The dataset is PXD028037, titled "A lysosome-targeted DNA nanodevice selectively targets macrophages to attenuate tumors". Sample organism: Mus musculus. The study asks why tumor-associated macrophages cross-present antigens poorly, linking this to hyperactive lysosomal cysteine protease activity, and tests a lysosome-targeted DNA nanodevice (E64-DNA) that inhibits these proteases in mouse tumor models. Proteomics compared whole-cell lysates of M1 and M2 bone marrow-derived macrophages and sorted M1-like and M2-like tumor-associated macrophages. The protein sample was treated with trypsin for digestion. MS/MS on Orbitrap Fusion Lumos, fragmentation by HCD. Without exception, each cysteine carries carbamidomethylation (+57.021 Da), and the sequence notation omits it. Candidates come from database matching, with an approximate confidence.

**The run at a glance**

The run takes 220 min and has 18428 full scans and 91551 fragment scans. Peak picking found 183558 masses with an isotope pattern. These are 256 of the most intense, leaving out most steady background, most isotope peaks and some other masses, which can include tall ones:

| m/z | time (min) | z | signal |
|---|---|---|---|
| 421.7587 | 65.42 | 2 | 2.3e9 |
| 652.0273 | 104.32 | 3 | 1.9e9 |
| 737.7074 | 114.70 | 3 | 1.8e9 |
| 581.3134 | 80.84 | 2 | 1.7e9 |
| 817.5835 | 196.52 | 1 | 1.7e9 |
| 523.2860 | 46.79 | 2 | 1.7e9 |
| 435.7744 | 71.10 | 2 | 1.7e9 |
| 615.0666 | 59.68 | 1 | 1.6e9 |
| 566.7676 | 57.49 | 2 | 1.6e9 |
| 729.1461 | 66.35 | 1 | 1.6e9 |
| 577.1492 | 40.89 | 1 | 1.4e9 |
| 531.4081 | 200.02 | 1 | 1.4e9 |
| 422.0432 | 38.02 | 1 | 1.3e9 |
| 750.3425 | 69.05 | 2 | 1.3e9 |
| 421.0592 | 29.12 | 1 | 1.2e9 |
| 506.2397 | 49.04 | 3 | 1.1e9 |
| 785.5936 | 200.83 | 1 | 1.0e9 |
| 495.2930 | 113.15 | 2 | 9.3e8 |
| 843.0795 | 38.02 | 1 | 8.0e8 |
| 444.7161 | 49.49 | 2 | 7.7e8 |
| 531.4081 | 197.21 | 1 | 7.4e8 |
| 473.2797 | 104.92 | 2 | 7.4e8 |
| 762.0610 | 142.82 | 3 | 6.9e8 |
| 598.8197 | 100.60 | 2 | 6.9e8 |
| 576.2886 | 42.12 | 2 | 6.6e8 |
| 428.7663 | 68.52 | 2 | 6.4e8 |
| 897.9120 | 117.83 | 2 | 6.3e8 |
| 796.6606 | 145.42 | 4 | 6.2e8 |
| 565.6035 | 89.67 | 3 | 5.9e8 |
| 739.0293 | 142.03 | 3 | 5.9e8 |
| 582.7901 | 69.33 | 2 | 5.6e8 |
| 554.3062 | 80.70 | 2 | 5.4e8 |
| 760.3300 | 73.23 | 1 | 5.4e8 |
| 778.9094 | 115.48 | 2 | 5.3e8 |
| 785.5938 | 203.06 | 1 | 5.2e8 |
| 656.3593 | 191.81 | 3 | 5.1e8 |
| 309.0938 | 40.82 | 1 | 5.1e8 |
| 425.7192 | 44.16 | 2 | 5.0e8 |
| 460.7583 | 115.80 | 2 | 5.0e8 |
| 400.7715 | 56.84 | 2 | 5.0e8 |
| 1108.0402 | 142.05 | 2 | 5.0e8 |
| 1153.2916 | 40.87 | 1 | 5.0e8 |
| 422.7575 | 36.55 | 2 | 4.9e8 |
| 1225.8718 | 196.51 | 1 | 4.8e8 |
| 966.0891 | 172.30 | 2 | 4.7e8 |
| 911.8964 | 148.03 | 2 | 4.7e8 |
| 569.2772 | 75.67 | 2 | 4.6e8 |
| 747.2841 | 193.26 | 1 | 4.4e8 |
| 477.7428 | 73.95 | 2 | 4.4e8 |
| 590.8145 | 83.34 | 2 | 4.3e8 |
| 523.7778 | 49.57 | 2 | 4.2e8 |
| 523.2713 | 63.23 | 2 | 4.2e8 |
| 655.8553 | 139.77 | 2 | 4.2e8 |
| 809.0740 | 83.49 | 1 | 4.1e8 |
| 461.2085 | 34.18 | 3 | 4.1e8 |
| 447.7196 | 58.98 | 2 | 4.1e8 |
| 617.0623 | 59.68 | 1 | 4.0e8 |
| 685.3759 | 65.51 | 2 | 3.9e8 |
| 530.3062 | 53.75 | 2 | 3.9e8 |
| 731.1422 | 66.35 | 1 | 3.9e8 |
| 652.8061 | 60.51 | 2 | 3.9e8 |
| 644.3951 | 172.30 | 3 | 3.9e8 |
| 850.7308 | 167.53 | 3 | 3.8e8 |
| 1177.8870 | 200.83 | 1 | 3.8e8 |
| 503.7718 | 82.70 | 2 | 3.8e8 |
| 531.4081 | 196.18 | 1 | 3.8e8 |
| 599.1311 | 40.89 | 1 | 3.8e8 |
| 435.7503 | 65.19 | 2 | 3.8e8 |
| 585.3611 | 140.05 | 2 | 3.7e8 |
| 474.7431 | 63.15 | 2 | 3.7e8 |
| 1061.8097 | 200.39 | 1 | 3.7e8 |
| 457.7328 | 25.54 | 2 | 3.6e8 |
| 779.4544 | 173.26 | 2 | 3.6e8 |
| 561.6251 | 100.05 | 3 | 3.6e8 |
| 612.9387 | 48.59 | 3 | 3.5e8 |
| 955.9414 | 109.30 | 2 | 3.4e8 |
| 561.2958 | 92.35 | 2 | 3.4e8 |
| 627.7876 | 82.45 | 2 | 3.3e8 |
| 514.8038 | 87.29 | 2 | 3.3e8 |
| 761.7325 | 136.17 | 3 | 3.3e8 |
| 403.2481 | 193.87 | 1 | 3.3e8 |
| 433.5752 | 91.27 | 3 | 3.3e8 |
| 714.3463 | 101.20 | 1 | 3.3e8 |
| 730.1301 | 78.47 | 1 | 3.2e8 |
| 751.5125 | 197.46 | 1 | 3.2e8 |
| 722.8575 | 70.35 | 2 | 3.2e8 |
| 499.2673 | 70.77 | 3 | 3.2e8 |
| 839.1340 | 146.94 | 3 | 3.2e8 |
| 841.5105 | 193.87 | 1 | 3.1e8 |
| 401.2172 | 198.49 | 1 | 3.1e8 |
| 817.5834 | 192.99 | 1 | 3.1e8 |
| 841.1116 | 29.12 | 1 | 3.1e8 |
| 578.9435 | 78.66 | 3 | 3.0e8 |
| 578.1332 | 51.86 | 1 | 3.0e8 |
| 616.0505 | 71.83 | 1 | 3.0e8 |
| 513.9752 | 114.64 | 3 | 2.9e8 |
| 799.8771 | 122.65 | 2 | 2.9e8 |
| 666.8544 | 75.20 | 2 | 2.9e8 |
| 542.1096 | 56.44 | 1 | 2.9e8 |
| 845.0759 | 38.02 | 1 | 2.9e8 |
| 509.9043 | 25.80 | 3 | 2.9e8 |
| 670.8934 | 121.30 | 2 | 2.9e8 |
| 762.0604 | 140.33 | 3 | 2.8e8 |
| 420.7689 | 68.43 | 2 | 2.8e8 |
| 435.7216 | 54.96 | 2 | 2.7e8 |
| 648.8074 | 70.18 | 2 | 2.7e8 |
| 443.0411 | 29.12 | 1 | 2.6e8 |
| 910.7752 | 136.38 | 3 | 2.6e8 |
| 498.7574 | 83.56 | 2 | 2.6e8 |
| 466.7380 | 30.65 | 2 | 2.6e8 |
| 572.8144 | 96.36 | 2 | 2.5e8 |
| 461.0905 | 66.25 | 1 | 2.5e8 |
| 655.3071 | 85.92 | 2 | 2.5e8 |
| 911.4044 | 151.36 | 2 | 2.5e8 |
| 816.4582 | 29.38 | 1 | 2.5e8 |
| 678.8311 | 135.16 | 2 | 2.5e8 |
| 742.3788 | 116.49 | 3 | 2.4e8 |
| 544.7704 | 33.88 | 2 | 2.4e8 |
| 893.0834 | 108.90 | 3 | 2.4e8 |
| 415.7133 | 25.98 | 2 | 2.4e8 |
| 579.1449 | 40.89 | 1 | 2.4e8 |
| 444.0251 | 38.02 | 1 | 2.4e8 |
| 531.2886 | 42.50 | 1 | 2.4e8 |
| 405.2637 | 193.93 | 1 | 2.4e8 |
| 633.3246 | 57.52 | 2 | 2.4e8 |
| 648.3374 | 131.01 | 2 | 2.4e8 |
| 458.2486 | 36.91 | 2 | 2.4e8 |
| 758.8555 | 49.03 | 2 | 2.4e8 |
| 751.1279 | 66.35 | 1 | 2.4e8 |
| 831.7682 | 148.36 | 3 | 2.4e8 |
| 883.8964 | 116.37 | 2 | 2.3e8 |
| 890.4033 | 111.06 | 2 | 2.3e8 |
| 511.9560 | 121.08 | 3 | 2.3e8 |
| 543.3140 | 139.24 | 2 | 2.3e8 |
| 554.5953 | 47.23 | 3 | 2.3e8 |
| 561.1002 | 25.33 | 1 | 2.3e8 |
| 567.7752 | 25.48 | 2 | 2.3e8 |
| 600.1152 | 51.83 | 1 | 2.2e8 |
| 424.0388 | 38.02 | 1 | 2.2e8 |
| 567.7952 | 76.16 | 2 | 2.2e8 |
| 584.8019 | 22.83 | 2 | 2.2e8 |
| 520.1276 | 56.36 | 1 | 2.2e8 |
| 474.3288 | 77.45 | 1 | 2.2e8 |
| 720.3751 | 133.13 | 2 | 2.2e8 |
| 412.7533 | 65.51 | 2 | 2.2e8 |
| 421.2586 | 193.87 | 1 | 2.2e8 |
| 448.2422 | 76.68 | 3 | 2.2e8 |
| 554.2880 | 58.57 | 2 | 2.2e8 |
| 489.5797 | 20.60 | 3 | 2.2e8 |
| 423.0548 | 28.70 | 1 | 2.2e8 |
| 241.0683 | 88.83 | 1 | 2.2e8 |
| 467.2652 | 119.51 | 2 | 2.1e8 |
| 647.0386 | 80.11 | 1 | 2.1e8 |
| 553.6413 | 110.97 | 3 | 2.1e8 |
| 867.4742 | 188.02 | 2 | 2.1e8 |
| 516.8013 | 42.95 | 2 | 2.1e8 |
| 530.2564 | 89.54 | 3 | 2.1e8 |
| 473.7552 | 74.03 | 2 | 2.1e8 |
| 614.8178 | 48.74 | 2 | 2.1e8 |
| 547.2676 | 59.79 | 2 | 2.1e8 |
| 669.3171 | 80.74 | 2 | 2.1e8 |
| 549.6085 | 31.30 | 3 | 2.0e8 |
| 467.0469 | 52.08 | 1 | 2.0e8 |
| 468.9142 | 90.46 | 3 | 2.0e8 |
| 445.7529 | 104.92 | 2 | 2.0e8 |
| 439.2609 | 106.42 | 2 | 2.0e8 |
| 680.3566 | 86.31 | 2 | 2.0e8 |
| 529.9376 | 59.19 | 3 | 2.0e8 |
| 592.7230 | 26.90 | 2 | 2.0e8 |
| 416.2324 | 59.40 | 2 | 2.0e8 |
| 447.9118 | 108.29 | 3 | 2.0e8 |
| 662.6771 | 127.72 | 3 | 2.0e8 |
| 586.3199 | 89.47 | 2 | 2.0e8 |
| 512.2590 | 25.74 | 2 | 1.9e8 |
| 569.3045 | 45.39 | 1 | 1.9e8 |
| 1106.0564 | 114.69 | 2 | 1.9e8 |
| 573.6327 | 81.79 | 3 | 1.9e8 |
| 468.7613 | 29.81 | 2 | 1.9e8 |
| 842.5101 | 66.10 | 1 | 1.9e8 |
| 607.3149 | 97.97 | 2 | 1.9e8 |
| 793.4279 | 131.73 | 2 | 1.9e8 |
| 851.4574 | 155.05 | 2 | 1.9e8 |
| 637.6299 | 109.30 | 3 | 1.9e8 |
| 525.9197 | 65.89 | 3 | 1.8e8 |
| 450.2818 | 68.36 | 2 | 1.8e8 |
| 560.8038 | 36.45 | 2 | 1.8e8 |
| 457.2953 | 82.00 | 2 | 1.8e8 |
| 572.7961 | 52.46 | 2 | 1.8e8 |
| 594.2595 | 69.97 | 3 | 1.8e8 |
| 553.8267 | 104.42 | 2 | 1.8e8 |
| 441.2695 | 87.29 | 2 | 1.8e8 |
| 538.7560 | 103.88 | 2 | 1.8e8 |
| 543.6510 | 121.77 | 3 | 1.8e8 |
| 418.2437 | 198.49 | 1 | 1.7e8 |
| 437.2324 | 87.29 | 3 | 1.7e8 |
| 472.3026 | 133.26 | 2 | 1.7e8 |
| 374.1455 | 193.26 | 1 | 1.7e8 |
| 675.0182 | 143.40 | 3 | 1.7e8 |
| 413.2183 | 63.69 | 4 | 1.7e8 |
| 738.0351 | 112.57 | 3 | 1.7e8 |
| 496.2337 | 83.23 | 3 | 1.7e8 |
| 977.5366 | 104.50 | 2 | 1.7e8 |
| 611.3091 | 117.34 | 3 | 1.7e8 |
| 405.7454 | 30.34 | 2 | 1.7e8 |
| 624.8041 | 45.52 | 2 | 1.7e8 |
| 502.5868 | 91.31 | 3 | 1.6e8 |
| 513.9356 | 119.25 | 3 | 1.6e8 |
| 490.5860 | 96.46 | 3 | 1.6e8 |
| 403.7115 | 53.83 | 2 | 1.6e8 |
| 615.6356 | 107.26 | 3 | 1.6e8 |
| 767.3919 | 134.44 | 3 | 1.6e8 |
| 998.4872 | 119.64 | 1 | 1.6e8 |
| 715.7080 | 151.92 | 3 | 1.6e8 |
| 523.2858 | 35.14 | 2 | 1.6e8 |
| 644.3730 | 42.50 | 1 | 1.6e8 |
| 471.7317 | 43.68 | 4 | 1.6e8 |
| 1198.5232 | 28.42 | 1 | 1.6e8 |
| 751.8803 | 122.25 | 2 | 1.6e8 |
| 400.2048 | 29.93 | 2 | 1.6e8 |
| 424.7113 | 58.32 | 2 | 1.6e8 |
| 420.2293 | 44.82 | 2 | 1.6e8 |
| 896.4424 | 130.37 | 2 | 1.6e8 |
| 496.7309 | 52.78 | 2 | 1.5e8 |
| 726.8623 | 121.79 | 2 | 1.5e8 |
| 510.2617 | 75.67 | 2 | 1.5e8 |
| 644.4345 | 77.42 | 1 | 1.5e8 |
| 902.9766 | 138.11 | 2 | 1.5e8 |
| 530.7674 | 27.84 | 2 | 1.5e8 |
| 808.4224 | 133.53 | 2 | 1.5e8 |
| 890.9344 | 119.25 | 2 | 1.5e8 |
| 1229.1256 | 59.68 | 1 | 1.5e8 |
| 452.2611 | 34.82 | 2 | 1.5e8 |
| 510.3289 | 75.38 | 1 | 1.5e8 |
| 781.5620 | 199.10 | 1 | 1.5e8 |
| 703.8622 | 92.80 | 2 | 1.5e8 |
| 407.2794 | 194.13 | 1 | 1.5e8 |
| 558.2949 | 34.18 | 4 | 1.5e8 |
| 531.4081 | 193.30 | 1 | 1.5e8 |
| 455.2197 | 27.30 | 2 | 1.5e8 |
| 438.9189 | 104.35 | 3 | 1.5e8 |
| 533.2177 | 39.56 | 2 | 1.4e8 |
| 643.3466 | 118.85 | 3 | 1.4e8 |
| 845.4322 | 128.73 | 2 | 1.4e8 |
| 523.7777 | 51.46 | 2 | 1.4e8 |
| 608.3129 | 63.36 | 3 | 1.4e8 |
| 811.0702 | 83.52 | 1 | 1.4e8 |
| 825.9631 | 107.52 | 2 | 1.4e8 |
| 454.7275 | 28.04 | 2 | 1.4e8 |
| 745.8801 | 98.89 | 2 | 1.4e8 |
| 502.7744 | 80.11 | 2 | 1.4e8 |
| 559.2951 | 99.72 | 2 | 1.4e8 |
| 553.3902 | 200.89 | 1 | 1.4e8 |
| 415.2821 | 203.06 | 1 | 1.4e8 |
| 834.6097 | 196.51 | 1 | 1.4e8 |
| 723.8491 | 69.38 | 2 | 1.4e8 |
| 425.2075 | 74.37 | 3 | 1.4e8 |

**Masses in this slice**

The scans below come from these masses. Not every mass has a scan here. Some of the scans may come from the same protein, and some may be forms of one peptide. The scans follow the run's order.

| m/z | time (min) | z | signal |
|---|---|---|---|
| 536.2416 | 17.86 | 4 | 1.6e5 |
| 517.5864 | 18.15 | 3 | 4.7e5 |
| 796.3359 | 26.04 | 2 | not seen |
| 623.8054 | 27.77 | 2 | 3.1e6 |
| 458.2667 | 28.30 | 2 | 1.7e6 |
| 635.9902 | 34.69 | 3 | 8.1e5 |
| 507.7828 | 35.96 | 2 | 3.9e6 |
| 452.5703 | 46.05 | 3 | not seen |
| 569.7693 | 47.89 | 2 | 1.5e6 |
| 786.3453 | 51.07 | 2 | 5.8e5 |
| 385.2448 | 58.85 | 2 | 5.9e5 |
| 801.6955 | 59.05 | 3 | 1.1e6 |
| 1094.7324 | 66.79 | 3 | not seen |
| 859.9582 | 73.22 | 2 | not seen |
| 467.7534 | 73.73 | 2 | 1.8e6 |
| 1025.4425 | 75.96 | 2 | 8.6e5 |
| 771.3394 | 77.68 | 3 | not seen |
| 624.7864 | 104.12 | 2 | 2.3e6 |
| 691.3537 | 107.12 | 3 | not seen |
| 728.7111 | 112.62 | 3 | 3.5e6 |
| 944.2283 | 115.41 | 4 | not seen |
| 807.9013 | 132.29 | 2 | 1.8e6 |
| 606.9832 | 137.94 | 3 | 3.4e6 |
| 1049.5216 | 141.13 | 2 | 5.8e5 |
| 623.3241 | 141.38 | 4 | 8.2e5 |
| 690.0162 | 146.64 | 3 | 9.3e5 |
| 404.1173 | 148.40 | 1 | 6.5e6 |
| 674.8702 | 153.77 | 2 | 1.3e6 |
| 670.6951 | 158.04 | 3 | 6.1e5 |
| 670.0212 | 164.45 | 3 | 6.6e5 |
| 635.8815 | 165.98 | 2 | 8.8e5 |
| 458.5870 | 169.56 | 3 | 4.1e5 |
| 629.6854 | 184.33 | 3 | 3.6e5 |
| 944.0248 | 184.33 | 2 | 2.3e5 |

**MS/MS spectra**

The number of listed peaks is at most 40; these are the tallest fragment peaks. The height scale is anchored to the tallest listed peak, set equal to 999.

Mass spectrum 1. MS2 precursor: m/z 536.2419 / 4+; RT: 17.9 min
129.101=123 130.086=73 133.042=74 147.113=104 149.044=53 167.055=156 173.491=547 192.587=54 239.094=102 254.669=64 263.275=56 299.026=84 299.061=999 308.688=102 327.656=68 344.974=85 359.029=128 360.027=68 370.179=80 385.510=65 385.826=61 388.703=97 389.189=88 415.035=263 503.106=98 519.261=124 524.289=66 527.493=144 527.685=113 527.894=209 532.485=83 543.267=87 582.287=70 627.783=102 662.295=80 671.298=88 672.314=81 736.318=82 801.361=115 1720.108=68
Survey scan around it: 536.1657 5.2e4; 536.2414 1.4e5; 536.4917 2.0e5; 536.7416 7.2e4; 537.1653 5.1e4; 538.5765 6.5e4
Potential peptides:
- RPKPHCFNCGSEEHQMK, high, 99%
Annotation: 147.11 = y1; 543.27 = y4; 672.31 = y5; 801.36 = y6; 308.69 = b5(2+); 388.70 = b6(2+); 519.26 = b8(2+); 627.78 = b10(2+); 671.30 = b11(2+); 129.10 = y1-H2O; 130.09 = y1-NH3; 389.19 = y3-NH3; 327.66 = y5-H2O(2+); 662.30 = b11-H2O(2+); 133.04 = immonium C(cam)

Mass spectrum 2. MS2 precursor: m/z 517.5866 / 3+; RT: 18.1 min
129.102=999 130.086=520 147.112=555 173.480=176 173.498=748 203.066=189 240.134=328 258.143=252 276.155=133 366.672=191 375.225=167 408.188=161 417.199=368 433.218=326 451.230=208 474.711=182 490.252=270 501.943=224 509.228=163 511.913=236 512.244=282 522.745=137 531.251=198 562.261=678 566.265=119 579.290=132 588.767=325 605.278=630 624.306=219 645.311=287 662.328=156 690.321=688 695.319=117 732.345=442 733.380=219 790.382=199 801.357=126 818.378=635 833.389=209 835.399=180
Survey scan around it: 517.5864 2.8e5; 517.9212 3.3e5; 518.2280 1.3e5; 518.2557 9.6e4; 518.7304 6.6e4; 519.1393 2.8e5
Potential peptides:
- RFEEQQKN(deam)DVEK, high, 99%
Annotation: 147.11 = y1; 276.16 = y2; 375.23 = y3; 490.25 = y4; 605.28 = y5; 733.38 = y6; 433.22 = b3; 562.26 = b4; 690.32 = b5; 818.38 = b6; 531.25 = b8(2+); 588.77 = b9(2+); 129.10 = y1-H2O; 130.09 = y1-NH3; 258.14 = y2-H2O; 801.36 = b6-NH3; 522.75 = b8-NH3(2+); 662.33 = a5; 790.38 = a6; 511.91 = prec-NH3(3+); 512.24 = prec-NH3(3+) isotope

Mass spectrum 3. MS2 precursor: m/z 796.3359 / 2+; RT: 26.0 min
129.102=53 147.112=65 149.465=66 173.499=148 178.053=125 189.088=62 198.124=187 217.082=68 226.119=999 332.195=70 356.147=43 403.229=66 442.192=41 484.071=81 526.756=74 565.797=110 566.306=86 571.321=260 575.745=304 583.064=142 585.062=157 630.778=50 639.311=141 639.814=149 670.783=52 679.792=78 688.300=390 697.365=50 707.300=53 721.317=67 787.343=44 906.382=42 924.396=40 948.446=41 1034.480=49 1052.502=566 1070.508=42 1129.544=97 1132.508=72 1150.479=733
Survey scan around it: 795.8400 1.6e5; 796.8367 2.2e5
Potential peptides:
- SEPQPEEGS(ph)PAAGQK, fairly high, 95%
Annotation: 147.11 = y1; 332.20 = y3; 403.23 = y4; 571.32 = y6; 924.40 = y9; 1150.48 = y11; 575.75 = y11(2+); 688.30 = y13(2+); 217.08 = b2; 442.19 = b4; 129.10 = y1-H2O; 697.37 = y8-H3PO4; 906.38 = y9-H2O; 1052.50 = y11-H3PO4; 526.76 = y11-H3PO4(2+); 630.78 = y12-H2O(2+); 639.31 = y13-H3PO4(2+); 679.79 = y13-NH3(2+); 189.09 = a2; 787.34 = prec-H2O(2+); 198.12 = int(PQ-CO); 226.12 = int(PQ); 356.15 = int(PEE); 639.81 = y13-H3PO4(2+) isotope

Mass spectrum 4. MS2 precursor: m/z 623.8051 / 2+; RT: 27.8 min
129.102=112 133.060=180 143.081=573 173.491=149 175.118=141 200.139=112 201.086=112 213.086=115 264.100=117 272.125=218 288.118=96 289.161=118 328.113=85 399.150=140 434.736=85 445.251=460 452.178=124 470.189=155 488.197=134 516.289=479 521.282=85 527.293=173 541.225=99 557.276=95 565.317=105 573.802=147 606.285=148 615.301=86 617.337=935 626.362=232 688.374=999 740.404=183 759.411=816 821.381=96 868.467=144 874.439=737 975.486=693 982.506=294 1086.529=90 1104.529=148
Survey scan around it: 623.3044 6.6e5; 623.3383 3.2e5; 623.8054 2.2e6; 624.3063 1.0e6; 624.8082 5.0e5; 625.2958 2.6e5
Potential peptides:
- AAETDAATAGVNR, high, 99%
Annotation: 175.12 = y1; 289.16 = y2; 445.25 = y4; 516.29 = y5; 617.34 = y6; 688.37 = y7; 759.41 = y8; 874.44 = y9; 975.49 = y10; 1104.53 = y11; 143.08 = b2; 272.13 = b3; 488.20 = b5; 470.19 = b5-H2O; 541.23 = b6-H2O; 201.09 = int(AE); 288.12 = int(TDA)
Further peaks fit a co-eluting peptide: LRQEVNQNMN (2+, m/z 623.30): 133.06 = y1; 264.10 = y2; 527.29 = b4; 626.36 = b5; 740.40 = b6; 868.47 = b7; 982.51 = b8

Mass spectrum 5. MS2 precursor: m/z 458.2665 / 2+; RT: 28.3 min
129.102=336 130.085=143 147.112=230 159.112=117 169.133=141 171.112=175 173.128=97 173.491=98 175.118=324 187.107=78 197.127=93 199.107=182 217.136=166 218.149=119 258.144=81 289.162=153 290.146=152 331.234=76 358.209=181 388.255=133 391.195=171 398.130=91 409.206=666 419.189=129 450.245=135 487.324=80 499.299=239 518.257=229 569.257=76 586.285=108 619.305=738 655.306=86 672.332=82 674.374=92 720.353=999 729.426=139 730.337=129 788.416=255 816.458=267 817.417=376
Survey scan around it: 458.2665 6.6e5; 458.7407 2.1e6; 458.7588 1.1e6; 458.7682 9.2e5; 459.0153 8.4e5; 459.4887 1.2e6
Potential peptides:
- VSNQVLQK, high, 99%
Annotation: 147.11 = y1; 388.26 = y3; 487.32 = y4; 729.43 = y6; 816.46 = y7; 187.11 = b2; 129.10 = y1-H2O; 130.09 = y1-NH3; 258.14 = y2-NH3; 159.11 = a2

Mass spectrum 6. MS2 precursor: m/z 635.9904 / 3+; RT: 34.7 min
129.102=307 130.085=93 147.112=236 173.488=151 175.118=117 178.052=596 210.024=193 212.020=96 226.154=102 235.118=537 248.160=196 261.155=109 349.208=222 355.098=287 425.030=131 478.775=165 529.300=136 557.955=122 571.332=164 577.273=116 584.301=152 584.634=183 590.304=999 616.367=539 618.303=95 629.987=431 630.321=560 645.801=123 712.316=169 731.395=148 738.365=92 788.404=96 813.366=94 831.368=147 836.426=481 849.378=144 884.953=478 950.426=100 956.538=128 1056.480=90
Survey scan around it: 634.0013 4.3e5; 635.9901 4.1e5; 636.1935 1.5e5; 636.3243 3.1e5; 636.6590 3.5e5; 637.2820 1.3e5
Potential peptides:
- HPPVESSDTPKDPAVTTK, high, 99%
Annotation: 147.11 = y1; 248.16 = y2; 349.21 = y3; 616.37 = y6; 731.40 = y7; 956.54 = y9; 478.78 = y9(2+); 529.30 = y10(2+); 630.32 = y12(2+); 738.37 = y14(2+); 836.43 = y16(2+); 557.96 = y16(3+); 884.95 = y17(2+); 590.30 = y17(3+); 235.12 = b2; 849.38 = b8; 950.43 = b9; 645.80 = b12(2+); 129.10 = y1-H2O; 130.09 = y1-NH3; 831.37 = b8-H2O; 629.99 = prec-H2O(3+); 226.15 = int(PK)

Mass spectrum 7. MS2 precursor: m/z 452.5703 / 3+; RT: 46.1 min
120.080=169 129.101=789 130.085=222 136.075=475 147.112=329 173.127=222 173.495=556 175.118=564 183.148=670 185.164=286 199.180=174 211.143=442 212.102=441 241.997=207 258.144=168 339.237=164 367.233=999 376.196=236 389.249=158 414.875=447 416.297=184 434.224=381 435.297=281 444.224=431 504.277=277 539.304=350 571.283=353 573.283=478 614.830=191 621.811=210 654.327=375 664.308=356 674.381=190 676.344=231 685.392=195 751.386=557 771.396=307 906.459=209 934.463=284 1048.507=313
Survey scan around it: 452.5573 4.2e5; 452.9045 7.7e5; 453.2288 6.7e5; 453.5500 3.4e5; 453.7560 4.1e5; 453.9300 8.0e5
Potential peptides:
- LPPNYSIHSAEK, high, 99%
Annotation: 147.11 = y1; 434.22 = y4; 571.28 = y5; 771.40 = y7; 934.46 = y8; 1048.51 = y9; 573.28 = y10(2+); 621.81 = y11(2+); 414.88 = y11(3+); 211.14 = b2; 129.10 = y1-H2O; 130.09 = y1-NH3; 258.14 = y2-H2O; 654.33 = b6-H2O; 183.15 = a2; 136.08 = immonium Y

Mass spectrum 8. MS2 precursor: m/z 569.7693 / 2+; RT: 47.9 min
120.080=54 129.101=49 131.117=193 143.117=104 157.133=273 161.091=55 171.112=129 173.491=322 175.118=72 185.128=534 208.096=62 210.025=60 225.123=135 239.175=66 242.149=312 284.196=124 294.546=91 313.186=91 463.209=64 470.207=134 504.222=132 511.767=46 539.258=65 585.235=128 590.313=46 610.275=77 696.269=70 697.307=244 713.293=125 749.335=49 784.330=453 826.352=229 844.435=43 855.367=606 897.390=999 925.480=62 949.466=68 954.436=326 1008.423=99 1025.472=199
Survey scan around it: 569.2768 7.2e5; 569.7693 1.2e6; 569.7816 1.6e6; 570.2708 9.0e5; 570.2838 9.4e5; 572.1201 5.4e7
Potential peptides:
- LQAESFCQR, high, 99%
Annotation: 175.12 = y1; 463.21 = y3; 610.28 = y4; 697.31 = y5; 826.35 = y6; 897.39 = y7; 242.15 = b2; 313.19 = b3; 1008.42 = y8-NH3; 504.22 = y8-H2O(2+); 225.12 = b2-NH3; 120.08 = immonium F

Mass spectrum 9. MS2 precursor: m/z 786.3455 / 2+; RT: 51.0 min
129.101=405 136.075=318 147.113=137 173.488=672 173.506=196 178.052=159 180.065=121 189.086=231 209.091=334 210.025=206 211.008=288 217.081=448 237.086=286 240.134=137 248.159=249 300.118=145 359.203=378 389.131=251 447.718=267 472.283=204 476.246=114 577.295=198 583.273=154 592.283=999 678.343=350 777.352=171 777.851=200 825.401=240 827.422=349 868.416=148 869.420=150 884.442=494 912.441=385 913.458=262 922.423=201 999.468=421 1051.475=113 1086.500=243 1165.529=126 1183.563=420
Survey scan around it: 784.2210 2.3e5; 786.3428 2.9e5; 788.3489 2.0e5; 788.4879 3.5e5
Potential peptides:
- SEGDPSN(deam)GPEELPSR, high, 99%
Annotation: 359.20 = y3; 472.28 = y4; 827.42 = y7; 884.44 = y8; 999.47 = y9; 1086.50 = y10; 1183.56 = y11; 592.28 = y11(2+); 217.08 = b2; 389.13 = b4; 1165.53 = y11-H2O; 583.27 = y11-H2O(2+); 189.09 = a2; 300.12 = int(DPS)

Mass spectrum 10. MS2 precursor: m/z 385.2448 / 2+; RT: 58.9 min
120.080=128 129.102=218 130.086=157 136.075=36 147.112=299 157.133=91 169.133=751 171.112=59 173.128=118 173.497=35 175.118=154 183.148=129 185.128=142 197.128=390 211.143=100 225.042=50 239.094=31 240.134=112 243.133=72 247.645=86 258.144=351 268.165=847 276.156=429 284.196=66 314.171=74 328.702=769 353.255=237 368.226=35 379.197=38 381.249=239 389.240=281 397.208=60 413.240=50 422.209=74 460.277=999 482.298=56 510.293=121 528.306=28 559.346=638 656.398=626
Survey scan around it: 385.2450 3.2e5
Potential peptides:
- IPVAIEK, low, 50%
- LPVALEK, low, 50%
Leucine and isoleucine cannot be told apart here.
Annotation, assuming the first: 147.11 = y1; 276.16 = y2; 389.24 = y3; 460.28 = y4; 559.35 = y5; 656.40 = y6; 328.70 = y6(2+); 211.14 = b2; 381.25 = b4; 129.10 = y1-H2O; 130.09 = y1-NH3; 258.14 = y2-H2O; 183.15 = a2; 353.26 = a4; 157.13 = int(AI-CO); 169.13 = int(PV-CO); 171.11 = int(VA); 185.13 = int(AI); 197.13 = int(PV); 243.13 = int(IE); 268.17 = int(PVA); 284.20 = int(VAI); 314.17 = int(AIE); 413.24 = int(VAIE); 510.29 = int(PVAIE)

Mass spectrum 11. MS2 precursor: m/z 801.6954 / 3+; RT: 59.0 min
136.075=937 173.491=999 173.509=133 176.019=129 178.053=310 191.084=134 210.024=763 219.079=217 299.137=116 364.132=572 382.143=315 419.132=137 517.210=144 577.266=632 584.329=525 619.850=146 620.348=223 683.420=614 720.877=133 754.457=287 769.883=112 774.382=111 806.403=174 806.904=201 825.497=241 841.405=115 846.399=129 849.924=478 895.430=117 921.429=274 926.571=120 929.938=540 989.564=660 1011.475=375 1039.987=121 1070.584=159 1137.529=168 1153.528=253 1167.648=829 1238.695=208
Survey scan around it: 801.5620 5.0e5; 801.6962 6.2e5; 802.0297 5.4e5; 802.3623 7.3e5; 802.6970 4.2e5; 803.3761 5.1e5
Potential peptides:
- MSYYCSGNSDAPGSTAAPRPVSK, high, 99%
Annotation: 683.42 = y6; 754.46 = y7; 825.50 = y8; 1070.58 = y11; 1167.65 = y12; 584.33 = y12(2+); 1238.70 = y13; 619.85 = y13(2+); 720.88 = y15(2+); 806.40 = y17(2+); 849.92 = y18(2+); 929.94 = y19(2+); 1011.48 = y20(2+); 219.08 = b2; 382.14 = b3; 841.41 = y18-NH3(2+); 921.43 = y19-NH3(2+); 364.13 = b3-H2O; 191.08 = a2; 419.13 = int(CSGN); 136.08 = immonium Y; 806.90 = y17(2+) isotope

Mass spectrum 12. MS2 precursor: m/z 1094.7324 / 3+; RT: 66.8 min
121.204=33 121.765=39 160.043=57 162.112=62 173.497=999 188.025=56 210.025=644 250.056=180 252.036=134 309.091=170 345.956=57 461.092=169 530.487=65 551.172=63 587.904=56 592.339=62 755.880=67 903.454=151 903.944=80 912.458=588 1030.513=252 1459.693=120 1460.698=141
Potential peptides: unassigned

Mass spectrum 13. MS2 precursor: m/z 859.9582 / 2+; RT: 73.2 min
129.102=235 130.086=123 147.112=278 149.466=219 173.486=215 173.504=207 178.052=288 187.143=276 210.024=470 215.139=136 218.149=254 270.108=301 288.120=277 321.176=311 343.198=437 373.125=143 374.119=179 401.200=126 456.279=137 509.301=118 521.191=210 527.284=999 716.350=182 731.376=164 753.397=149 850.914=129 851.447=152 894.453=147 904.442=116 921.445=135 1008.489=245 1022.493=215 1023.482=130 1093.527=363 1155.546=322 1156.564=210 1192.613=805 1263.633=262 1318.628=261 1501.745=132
Potential peptides:
- TLQLAVATHQEPPDAK, high, 99%
Annotation: 147.11 = y1; 218.15 = y2; 527.28 = y5; 921.45 = y8; 1022.49 = y9; 1093.53 = y10; 1263.63 = y12; 215.14 = b2; 343.20 = b3; 456.28 = b4; 1192.61 = b11; 1501.75 = b14; 129.10 = y1-H2O; 130.09 = y1-NH3; 509.30 = b5-H2O; 187.14 = a2; 851.45 = prec-NH3(2+)

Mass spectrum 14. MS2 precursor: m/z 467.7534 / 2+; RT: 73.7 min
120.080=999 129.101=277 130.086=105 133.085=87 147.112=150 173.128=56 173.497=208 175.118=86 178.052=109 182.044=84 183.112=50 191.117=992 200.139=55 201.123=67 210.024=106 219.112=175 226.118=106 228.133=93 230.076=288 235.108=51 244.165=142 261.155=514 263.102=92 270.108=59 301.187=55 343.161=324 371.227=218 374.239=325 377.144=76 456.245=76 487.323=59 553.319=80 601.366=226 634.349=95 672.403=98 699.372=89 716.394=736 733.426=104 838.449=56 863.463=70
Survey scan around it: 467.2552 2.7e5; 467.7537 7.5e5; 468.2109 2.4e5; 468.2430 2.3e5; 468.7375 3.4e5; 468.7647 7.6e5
Potential peptides:
- AFDNIINK, high, 99%
Annotation: 147.11 = y1; 261.16 = y2; 374.24 = y3; 487.32 = y4; 244.17 = y4(2+); 601.37 = y5; 301.19 = y5(2+); 716.39 = y6; 863.46 = y7; 219.11 = b2; 129.10 = y1-H2O; 130.09 = y1-NH3; 699.37 = y6-NH3; 191.12 = a2; 200.14 = int(NI-CO); 228.13 = int(NI); 230.08 = int(DN); 235.11 = int(FD-CO); 263.10 = int(FD); 343.16 = int(DNI); 377.14 = int(FDN); 456.25 = int(DNII); 120.08 = immonium F

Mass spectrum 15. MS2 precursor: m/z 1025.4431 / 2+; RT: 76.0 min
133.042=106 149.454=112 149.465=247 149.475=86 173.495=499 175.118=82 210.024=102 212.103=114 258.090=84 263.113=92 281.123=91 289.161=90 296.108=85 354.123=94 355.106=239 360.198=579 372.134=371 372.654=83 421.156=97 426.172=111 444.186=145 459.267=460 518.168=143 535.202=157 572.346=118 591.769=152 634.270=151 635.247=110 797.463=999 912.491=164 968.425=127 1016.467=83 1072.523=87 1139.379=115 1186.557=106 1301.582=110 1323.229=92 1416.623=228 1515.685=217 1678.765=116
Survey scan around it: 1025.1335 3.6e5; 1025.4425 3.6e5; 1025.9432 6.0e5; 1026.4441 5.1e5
Potential peptides:
- NPCYVDDNCDPQIVANR, high, 99%
Annotation: 175.12 = y1; 289.16 = y2; 360.20 = y3; 459.27 = y4; 572.35 = y5; 797.46 = y7; 912.49 = y8; 1072.52 = y9; 1186.56 = y10; 1301.58 = y11; 1416.62 = y12; 1515.69 = y13; 1678.77 = y14; 968.43 = y16(2+); 212.10 = b2; 372.13 = b3; 535.20 = b4; 634.27 = b5; 354.12 = b3-H2O; 355.11 = b3-NH3; 518.17 = b4-NH3; 258.09 = int(PC); 421.16 = int(PCY); 635.25 = int(PCYVD); 133.04 = immonium C(cam)

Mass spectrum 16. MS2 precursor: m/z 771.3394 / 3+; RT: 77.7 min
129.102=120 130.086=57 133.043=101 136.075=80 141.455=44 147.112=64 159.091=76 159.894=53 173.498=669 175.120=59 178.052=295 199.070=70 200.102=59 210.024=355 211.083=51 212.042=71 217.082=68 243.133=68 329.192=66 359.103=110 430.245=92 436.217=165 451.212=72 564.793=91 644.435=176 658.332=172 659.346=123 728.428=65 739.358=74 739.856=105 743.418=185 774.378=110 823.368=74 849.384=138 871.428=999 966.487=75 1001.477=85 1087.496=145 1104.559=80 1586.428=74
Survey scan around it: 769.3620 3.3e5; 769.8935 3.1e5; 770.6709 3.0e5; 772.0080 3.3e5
Potential peptides:
- QTFESETLECSEPDTQTGPR, fairly high, 90%
Annotation: 175.12 = y1; 329.19 = y3; 430.25 = y4; 659.35 = y6; 774.38 = y7; 871.43 = y8; 436.22 = y8(2+); 1087.50 = y10; 133.04 = immonium C(cam)

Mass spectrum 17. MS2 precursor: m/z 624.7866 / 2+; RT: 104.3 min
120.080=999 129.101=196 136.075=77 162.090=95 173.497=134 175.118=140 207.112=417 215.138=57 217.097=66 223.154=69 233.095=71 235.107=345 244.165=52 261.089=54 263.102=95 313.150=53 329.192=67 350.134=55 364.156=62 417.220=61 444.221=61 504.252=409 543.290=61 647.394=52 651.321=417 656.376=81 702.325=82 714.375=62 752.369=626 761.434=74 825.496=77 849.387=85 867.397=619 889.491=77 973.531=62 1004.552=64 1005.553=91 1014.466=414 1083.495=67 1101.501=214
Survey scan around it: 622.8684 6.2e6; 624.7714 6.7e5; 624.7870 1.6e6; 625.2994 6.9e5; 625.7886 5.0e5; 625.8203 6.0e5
Potential peptides:
- FSFDTFSNQR, high, 99%
Annotation: 175.12 = y1; 417.22 = y3; 504.25 = y4; 651.32 = y5; 752.37 = y6; 867.40 = y7; 1014.47 = y8; 1101.50 = y9; 235.11 = b2; 849.39 = y7-H2O; 1083.50 = y9-H2O; 217.10 = b2-H2O; 207.11 = a2; 263.10 = int(FD); 350.13 = int(SFD); 120.08 = immonium F

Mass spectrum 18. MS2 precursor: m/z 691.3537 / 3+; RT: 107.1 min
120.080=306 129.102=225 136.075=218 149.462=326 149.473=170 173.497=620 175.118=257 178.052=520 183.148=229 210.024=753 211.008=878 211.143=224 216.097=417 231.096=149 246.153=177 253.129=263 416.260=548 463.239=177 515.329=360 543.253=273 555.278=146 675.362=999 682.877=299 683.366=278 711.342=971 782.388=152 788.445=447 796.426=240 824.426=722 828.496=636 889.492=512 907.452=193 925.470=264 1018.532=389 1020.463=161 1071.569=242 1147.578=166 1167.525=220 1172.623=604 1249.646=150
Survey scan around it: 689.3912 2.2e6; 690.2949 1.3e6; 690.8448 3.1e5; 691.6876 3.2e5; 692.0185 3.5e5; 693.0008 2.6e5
Potential peptides:
- ARGEEPAITEETLCVGLAR, high, 99%
Annotation: 175.12 = y1; 246.15 = y2; 416.26 = y4; 515.33 = y5; 675.36 = y6; 788.45 = y7; 889.49 = y8; 1018.53 = y9; 1147.58 = y10; 543.25 = b5; 711.34 = b7; 824.43 = b8; 925.47 = b9; 463.24 = b9(2+); 907.45 = b9-H2O; 796.43 = a8; 231.10 = int(TE)

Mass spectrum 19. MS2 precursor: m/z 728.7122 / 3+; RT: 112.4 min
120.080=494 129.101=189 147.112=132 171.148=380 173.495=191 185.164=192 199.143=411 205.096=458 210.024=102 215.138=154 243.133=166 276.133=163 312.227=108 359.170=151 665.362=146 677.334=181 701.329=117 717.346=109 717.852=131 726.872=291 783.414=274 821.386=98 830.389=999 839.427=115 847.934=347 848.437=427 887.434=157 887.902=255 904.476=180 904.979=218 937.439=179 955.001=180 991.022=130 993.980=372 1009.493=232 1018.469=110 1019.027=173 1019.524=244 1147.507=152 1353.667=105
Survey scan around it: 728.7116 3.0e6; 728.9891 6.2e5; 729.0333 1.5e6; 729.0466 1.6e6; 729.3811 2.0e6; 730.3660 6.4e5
Potential peptides:
- FGATLEIVTDKSQEGSQFVK, high, 99%
Annotation: 147.11 = y1; 665.36 = y6; 1009.49 = y9; 1353.67 = y12; 677.33 = y12(2+); 726.87 = y13(2+); 783.41 = y14(2+); 847.93 = y15(2+); 904.48 = y16(2+); 955.00 = y17(2+); 1019.03 = y19(2+); 205.10 = b2; 276.13 = b3; 1019.52 = b19(2+); 129.10 = y1-H2O; 839.43 = y15-NH3(2+); 359.17 = b4-H2O; 887.43 = b17-H2O(2+); 215.14 = int(TL); 243.13 = int(LE); 120.08 = immonium F; 848.44 = y15(2+) isotope; 904.98 = y16(2+) isotope
Further peaks fit a co-eluting peptide: VVIVDPETGKEMSVYEAYR (3+, m/z 729.03): 199.14 = b2; 312.23 = b3; 701.33 = y5; 1018.47 = y8; 1147.51 = y9

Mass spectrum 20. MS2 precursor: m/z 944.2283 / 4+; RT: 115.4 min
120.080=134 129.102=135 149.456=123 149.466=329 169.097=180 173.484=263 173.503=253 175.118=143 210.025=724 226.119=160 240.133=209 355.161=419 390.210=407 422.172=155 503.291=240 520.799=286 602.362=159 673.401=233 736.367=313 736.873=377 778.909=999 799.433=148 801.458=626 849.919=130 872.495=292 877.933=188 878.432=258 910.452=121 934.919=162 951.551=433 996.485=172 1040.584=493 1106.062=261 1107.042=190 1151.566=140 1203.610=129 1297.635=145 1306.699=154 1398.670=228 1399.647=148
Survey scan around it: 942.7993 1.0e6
Potential peptides:
- ALEKPVLAEPQEPAASVDTAGPEPSCSPAAGAAVLSQR selected as M+2, fairly high, 85%
Annotation: 175.12 = y1; 390.21 = y3; 503.29 = y4; 602.36 = y5; 673.40 = y6; 801.46 = y8; 872.50 = y9; 1040.58 = y11; 520.80 = y11(2+); 736.37 = y15(2+); 877.93 = y18(2+); 951.55 = b9; 226.12 = int(AGP); 240.13 = int(PAA); 355.16 = int(EPQ); 736.87 = y15(2+) isotope; 878.43 = y18(2+) isotope

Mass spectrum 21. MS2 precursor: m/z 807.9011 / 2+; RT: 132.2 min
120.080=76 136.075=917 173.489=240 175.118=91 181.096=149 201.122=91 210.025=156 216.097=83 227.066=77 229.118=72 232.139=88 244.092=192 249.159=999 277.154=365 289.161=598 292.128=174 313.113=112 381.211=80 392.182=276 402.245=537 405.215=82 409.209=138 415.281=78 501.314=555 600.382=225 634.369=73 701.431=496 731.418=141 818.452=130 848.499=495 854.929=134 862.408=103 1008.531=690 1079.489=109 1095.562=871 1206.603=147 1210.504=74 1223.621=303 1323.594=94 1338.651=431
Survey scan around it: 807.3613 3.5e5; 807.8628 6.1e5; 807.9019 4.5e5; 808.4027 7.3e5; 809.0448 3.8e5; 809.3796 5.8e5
Potential peptides:
- YLDQSCFTVVLGGR, high, 99%
Annotation: 175.12 = y1; 232.14 = y2; 289.16 = y3; 402.25 = y4; 501.31 = y5; 600.38 = y6; 701.43 = y7; 848.50 = y8; 1008.53 = y9; 1095.56 = y10; 1223.62 = y11; 1338.65 = y12; 277.15 = b2; 392.18 = b3; 1206.60 = y11-NH3; 249.16 = a2; 201.12 = int(TV); 216.10 = int(QS); 229.12 = int(LD); 244.09 = int(DQ); 120.08 = immonium F; 136.08 = immonium Y

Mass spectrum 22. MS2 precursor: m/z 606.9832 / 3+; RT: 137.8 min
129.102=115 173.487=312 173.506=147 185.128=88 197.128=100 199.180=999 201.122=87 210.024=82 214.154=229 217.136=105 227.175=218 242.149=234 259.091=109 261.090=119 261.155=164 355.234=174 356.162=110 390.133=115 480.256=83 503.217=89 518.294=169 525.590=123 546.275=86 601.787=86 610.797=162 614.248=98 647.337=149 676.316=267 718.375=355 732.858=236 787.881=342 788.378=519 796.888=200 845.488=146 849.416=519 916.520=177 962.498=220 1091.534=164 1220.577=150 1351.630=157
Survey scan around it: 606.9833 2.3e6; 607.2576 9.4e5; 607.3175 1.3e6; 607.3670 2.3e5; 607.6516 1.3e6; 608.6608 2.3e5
Potential peptides:
- LIQLMEEIMAEKENK, high, 99%
Annotation: 261.16 = y2; 518.29 = y4; 647.34 = y5; 718.38 = y6; 849.42 = y7; 962.50 = y8; 1091.53 = y9; 546.28 = y9(2+); 1220.58 = y10; 610.80 = y10(2+); 1351.63 = y11; 676.32 = y11(2+); 732.86 = y12(2+); 796.89 = y13(2+); 227.18 = b2; 355.23 = b3; 129.10 = y1-H2O; 601.79 = y10-H2O(2+); 787.88 = y13-H2O(2+); 788.38 = y13-NH3(2+); 199.18 = a2; 214.15 = int(IQ-CO); 242.15 = int(IQ); 259.09 = int(EE); 261.09 = int(ME); 390.13 = int(MEE); 503.22 = int(LMEE)

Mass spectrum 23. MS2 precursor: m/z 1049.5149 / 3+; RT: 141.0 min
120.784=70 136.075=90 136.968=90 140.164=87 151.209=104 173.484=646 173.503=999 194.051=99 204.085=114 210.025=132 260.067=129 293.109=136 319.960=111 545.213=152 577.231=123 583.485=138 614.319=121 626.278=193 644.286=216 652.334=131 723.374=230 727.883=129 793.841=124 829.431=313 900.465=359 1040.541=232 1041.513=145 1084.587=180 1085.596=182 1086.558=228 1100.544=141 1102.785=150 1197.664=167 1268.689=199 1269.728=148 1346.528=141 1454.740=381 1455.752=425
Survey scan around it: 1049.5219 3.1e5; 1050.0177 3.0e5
Potential peptides:
- ASGSYEEQDVAN(deam)GINQNVALAIAGNHFNLK selected as M+1, low, 40%
- ASGSYEEQDVANGIN(deam)QNVALAIAGNHFNLK selected as M+1, very low, 10%
- ASGSYEEQDVANGINQN(deam)VALAIAGNHFNLK selected as M+1, very low, 5%
Annotation, assuming the first: 829.43 = y7; 900.47 = y8; 1084.59 = y10; 1197.66 = y11; 1268.69 = y12; 1040.54 = y20(2+); 577.23 = b6-H2O; 136.08 = immonium Y; 1085.60 = y10 isotope

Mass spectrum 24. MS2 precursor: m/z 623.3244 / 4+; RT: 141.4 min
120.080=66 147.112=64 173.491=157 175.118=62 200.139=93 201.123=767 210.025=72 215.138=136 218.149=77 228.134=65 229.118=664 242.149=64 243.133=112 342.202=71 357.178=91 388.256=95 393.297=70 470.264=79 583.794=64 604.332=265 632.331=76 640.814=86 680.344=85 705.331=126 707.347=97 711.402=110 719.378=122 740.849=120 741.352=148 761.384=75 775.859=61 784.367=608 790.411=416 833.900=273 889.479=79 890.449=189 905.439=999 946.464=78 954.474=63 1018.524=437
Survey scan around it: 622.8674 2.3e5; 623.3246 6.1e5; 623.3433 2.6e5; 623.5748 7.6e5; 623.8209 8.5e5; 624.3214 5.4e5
Potential peptides:
- LENLLQLVSAEDFEKEKEEAR, high, 99%
Annotation: 175.12 = y1; 632.33 = y5; 761.38 = y6; 889.48 = y7; 1018.52 = y8; 640.81 = y10(2+); 705.33 = y11(2+); 740.85 = y12(2+); 784.37 = y13(2+); 833.90 = y14(2+); 890.45 = y15(2+); 954.47 = y16(2+); 243.13 = b2; 357.18 = b3; 470.26 = b4; 711.40 = b6; 775.86 = y13-NH3(2+); 215.14 = a2; 120.08 = immonium F; 741.35 = y12(2+) isotope

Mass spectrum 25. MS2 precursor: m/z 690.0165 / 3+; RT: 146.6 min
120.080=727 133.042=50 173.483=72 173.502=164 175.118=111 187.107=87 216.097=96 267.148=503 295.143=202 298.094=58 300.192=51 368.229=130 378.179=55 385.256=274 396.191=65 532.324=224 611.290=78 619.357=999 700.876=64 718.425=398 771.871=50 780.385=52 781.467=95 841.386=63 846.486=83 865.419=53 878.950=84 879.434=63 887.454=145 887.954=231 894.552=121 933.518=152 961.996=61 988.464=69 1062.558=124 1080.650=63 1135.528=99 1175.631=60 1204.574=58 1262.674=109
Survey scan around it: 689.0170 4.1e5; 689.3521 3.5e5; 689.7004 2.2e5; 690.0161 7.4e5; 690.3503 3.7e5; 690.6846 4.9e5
Potential peptides:
- FFTLCHSLESQVSFPIR, high, 99%
Annotation: 175.12 = y1; 385.26 = y3; 532.32 = y4; 619.36 = y5; 718.43 = y6; 846.49 = y7; 933.52 = y8; 1062.56 = y9; 1175.63 = y10; 1262.67 = y11; 780.39 = y13(2+); 887.45 = y15(2+); 295.14 = b2; 396.19 = b3; 1135.53 = b9; 368.23 = y3-NH3; 771.87 = y13-NH3(2+); 878.95 = y15-NH3(2+); 378.18 = b3-H2O; 988.46 = b8-H2O; 267.15 = a2; 187.11 = int(VS); 216.10 = int(SQ); 298.09 = int(CH); 120.08 = immonium F; 133.04 = immonium C(cam); 887.95 = y15(2+) isotope

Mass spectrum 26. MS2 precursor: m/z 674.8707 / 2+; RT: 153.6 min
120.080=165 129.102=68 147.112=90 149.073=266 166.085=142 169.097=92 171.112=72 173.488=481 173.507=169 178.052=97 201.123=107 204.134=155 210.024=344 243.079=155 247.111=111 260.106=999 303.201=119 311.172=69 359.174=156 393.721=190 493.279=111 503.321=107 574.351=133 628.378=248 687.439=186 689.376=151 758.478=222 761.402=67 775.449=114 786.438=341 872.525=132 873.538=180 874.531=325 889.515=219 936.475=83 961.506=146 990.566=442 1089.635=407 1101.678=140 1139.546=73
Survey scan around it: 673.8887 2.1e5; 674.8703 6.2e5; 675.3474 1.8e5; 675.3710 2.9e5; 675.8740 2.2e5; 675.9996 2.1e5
Potential peptides:
- MQVTMALASLVGK, high, 99%
Annotation: 147.11 = y1; 204.13 = y2; 303.20 = y3; 503.32 = y5; 574.35 = y6; 687.44 = y7; 758.48 = y8; 889.52 = y9; 990.57 = y10; 1089.64 = y11; 260.11 = b2; 359.17 = b3; 129.10 = y1-H2O; 243.08 = b2-NH3; 201.12 = int(VT)

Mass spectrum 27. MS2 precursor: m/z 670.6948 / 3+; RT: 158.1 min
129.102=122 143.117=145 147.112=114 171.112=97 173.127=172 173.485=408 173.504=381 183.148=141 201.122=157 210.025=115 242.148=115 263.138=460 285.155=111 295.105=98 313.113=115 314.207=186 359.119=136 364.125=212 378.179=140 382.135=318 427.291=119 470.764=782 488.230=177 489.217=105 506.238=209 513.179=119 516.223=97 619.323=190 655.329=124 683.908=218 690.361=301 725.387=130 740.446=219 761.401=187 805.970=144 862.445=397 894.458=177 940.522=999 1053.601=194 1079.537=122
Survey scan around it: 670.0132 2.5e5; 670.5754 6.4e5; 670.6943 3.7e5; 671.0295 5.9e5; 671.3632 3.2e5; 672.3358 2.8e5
Potential peptides:
- GN(-nh3)GTSMISLIIPPKDQISR, very low, 35%
Annotation: 940.52 = y8; 470.76 = y8(2+); 1053.60 = y9; 683.91 = y12(2+); 740.45 = y13(2+); 805.97 = y14(2+); 313.11 = b4; 295.11 = b4-H2O; 382.14 = b5-H2O; 513.18 = b6-H2O; 314.21 = int(ISL); 427.29 = int(ISLI)

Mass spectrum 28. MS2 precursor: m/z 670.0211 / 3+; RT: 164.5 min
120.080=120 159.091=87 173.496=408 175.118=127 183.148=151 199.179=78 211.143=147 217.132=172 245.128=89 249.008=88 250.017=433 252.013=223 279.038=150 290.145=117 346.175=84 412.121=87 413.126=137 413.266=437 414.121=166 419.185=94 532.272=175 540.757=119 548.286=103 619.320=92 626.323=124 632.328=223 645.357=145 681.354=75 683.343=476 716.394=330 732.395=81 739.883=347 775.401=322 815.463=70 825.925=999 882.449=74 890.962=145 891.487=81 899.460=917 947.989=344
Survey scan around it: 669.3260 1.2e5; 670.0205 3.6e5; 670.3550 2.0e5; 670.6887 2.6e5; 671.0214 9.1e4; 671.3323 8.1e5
Potential peptides: no reliable match

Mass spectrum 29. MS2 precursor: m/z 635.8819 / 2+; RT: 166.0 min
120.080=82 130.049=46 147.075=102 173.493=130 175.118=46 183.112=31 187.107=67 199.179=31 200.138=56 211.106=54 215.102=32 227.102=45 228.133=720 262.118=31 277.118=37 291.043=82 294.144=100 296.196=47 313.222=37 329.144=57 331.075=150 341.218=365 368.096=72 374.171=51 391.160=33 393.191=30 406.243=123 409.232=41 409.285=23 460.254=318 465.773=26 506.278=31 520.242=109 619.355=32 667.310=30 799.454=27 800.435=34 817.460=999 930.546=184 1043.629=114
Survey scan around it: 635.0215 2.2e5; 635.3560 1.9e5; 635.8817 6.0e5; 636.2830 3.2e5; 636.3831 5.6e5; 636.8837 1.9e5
Potential peptides:
- LNILPTLISMR, high, 99%
Annotation: 175.12 = y1; 393.19 = y3; 506.28 = y4; 619.36 = y5; 817.46 = y7; 409.23 = y7(2+); 930.55 = y8; 465.77 = y8(2+); 1043.63 = y9; 228.13 = b2; 341.22 = b3; 799.45 = y7-H2O; 800.44 = y7-NH3; 211.11 = b2-NH3; 200.14 = a2; 313.22 = a3

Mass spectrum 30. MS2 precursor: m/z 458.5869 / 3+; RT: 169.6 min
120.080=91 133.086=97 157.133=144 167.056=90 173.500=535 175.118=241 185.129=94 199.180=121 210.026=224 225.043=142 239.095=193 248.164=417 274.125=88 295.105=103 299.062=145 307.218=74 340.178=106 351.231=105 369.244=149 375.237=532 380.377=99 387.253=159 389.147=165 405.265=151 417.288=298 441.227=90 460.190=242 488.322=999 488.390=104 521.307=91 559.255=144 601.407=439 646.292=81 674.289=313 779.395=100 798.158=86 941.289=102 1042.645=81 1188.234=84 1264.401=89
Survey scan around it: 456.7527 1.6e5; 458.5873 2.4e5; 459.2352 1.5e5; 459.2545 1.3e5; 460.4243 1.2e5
Potential peptides:
- LCDAVDVLLSLR, high, 99%
Annotation: 175.12 = y1; 375.24 = y3; 488.32 = y4; 601.41 = y5; 274.13 = b2; 389.15 = b3; 460.19 = b4; 559.26 = b5; 674.29 = b6; 646.29 = a6

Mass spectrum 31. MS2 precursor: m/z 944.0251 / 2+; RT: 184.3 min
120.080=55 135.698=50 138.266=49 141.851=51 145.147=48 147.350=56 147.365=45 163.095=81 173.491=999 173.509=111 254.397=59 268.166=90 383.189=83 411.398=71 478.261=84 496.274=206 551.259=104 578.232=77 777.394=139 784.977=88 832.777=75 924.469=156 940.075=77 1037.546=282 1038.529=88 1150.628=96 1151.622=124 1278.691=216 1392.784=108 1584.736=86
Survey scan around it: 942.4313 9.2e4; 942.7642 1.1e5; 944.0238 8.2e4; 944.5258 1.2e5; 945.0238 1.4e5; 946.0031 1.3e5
Potential peptides:
- IDGPLLQILFMNNAISK, fairly high, 90%
Annotation: 777.39 = y7; 924.47 = y8; 1037.55 = y9; 1150.63 = y10; 1278.69 = y11; 383.19 = b4; 496.27 = b5; 478.26 = b5-H2O; 268.17 = int(GPL); 120.08 = immonium F; 1151.62 = y10 isotope

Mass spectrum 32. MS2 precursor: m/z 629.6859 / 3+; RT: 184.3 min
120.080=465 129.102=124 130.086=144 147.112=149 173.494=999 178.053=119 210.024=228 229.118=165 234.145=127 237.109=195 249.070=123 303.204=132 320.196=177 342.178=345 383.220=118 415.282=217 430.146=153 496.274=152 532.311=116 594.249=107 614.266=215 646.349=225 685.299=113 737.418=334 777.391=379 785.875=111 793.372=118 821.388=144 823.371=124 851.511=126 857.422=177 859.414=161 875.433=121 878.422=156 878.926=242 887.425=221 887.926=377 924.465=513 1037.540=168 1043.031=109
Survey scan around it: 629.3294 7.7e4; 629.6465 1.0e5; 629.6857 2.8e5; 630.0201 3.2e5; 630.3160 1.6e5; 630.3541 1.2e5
The same neutral mass as scan 31, at another charge and at about the same time. Shared peaks include that scan's b5, y7, y8 and y9.
Potential peptides:
- IDGPLLQILFMNNAISK, high, 99%
Annotation: 147.11 = y1; 234.15 = y2; 532.31 = y5; 646.35 = y6; 777.39 = y7; 924.47 = y8; 1037.54 = y9; 229.12 = b2; 496.27 = b5; 737.42 = b7; 129.10 = y1-H2O; 130.09 = y1-NH3; 120.08 = immonium F

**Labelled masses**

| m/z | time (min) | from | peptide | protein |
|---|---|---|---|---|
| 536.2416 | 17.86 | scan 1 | RPKPHCFNCGSEEHQMK | Zcchc8 |
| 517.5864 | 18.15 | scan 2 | RFEEQQKN(deam)DVEK | Zcchc8 |
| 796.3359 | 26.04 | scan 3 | SEPQPEEGS(ph)PAAGQK | Dnmt3a |
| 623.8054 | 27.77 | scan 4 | AAETDAATAGVNR | Rftn1 |
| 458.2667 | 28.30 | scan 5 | VSNQVLQK | Dock8 |
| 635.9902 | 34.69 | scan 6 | HPPVESSDTPKDPAVTTK | Dnmt3a |
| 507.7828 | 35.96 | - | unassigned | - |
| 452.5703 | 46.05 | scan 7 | LPPNYSIHSAEK | Dock8 |
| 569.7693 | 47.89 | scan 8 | LQAESFCQR | Dock8 |
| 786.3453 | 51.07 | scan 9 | SEGDPSN(deam)GPEELPSR | Rftn1 |
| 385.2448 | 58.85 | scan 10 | IPVAIEK (I or L uncertain) | Dock8 (or a close relative) |
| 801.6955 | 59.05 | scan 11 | MSYYCSGNSDAPGSTAAPRPVSK | Dock8 |
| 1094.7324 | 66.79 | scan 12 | unassigned | - |
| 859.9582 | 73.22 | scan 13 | TLQLAVATHQEPPDAK | Dock8 |
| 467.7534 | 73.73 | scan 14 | AFDNIINK | Dock8 |
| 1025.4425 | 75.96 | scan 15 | NPCYVDDNCDPQIVANR | Aldh3b1 |
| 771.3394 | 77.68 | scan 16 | QTFESETLECSEPDTQTGPR | Dock8 |
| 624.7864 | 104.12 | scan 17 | FSFDTFSNQR | Aldh3b1 (or a close relative) |
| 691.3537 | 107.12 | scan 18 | ARGEEPAITEETLCVGLAR | Dph5 |
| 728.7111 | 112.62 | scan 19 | FGATLEIVTDKSQEGSQFVK | Etf1 |
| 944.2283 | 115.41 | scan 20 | ALEKPVLAEPQEPAASVDTAGPEPSCSPAAGAAVLSQR selected as M+2 | Zcchc8 |
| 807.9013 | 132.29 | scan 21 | YLDQSCFTVVLGGR | Aldh3b1 |
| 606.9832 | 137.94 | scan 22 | LIQLMEEIMAEKENK | Ddx17 |
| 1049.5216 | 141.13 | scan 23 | ASGSYEEQDVAN(deam)GINQNVALAIAGNHFNLK selected as M+1 (only a guess) | Dock8, if the peptide is right |
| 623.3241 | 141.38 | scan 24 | LENLLQLVSAEDFEKEKEEAR | Dock8 |
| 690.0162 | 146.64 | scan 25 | FFTLCHSLESQVSFPIR | Dock8 |
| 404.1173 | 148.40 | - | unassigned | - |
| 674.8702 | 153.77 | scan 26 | MQVTMALASLVGK | Dock8 |
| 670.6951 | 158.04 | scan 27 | GN(-nh3)GTSMISLIIPPKDQISR (only a guess) | Etf1, if the peptide is right |
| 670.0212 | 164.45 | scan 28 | unassigned | - |
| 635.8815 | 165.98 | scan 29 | LNILPTLISMR | Dock8 |
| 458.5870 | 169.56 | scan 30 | LCDAVDVLLSLR | Lss |
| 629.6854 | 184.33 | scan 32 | IDGPLLQILFMNNAISK | Zcchc8 |
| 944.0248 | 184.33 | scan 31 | IDGPLLQILFMNNAISK | Zcchc8 |

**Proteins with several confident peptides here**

- Scans 1, 2, 20, 31 and 32: 4 peptides of Zinc finger CCHC domain-containing protein 8 (Zcchc8, Q9CYA6). These scans cover residues 93-109, 125-136, 227-243 and 575-612 of its 709 residues.
- Scans 3 and 6: 2 peptides of DNA (cytosine-5)-methyltransferase 3A (Dnmt3a, O88508). These scans cover residues 54-71 and 94-108 of its 908 residues.
- Scans 4 and 9: 2 peptides of Raftlin (Rftn1, Q6A0D4). These scans cover residues 207-219 and 263-277 of its 554 residues.
- Scans 5, 7, 8, 10, 11, 13, 14, 16, 24, 25, 26 and 29: 12 peptides of Dedicator of cytokinesis protein 8 (Dock8, Q8C147). These scans cover residues 161-180, 211-231, 386-394, 687-705, 743-759, 936-958, 1084-1094, 1350-1357, 1550-1562, 1779-1786 and 1957-1972 of its 2100 residues. 1 of the peptides could also come from a close relative. Scan 23 may belong here too.
- Scans 15, 17 and 21: 3 peptides of Aldehyde dehydrogenase family 3 member B1 (Aldh3b1, Q80VQ0). These scans cover residues 157-170, 215-231 and 417-426 of its 468 residues. 1 of the peptides could also come from a close relative.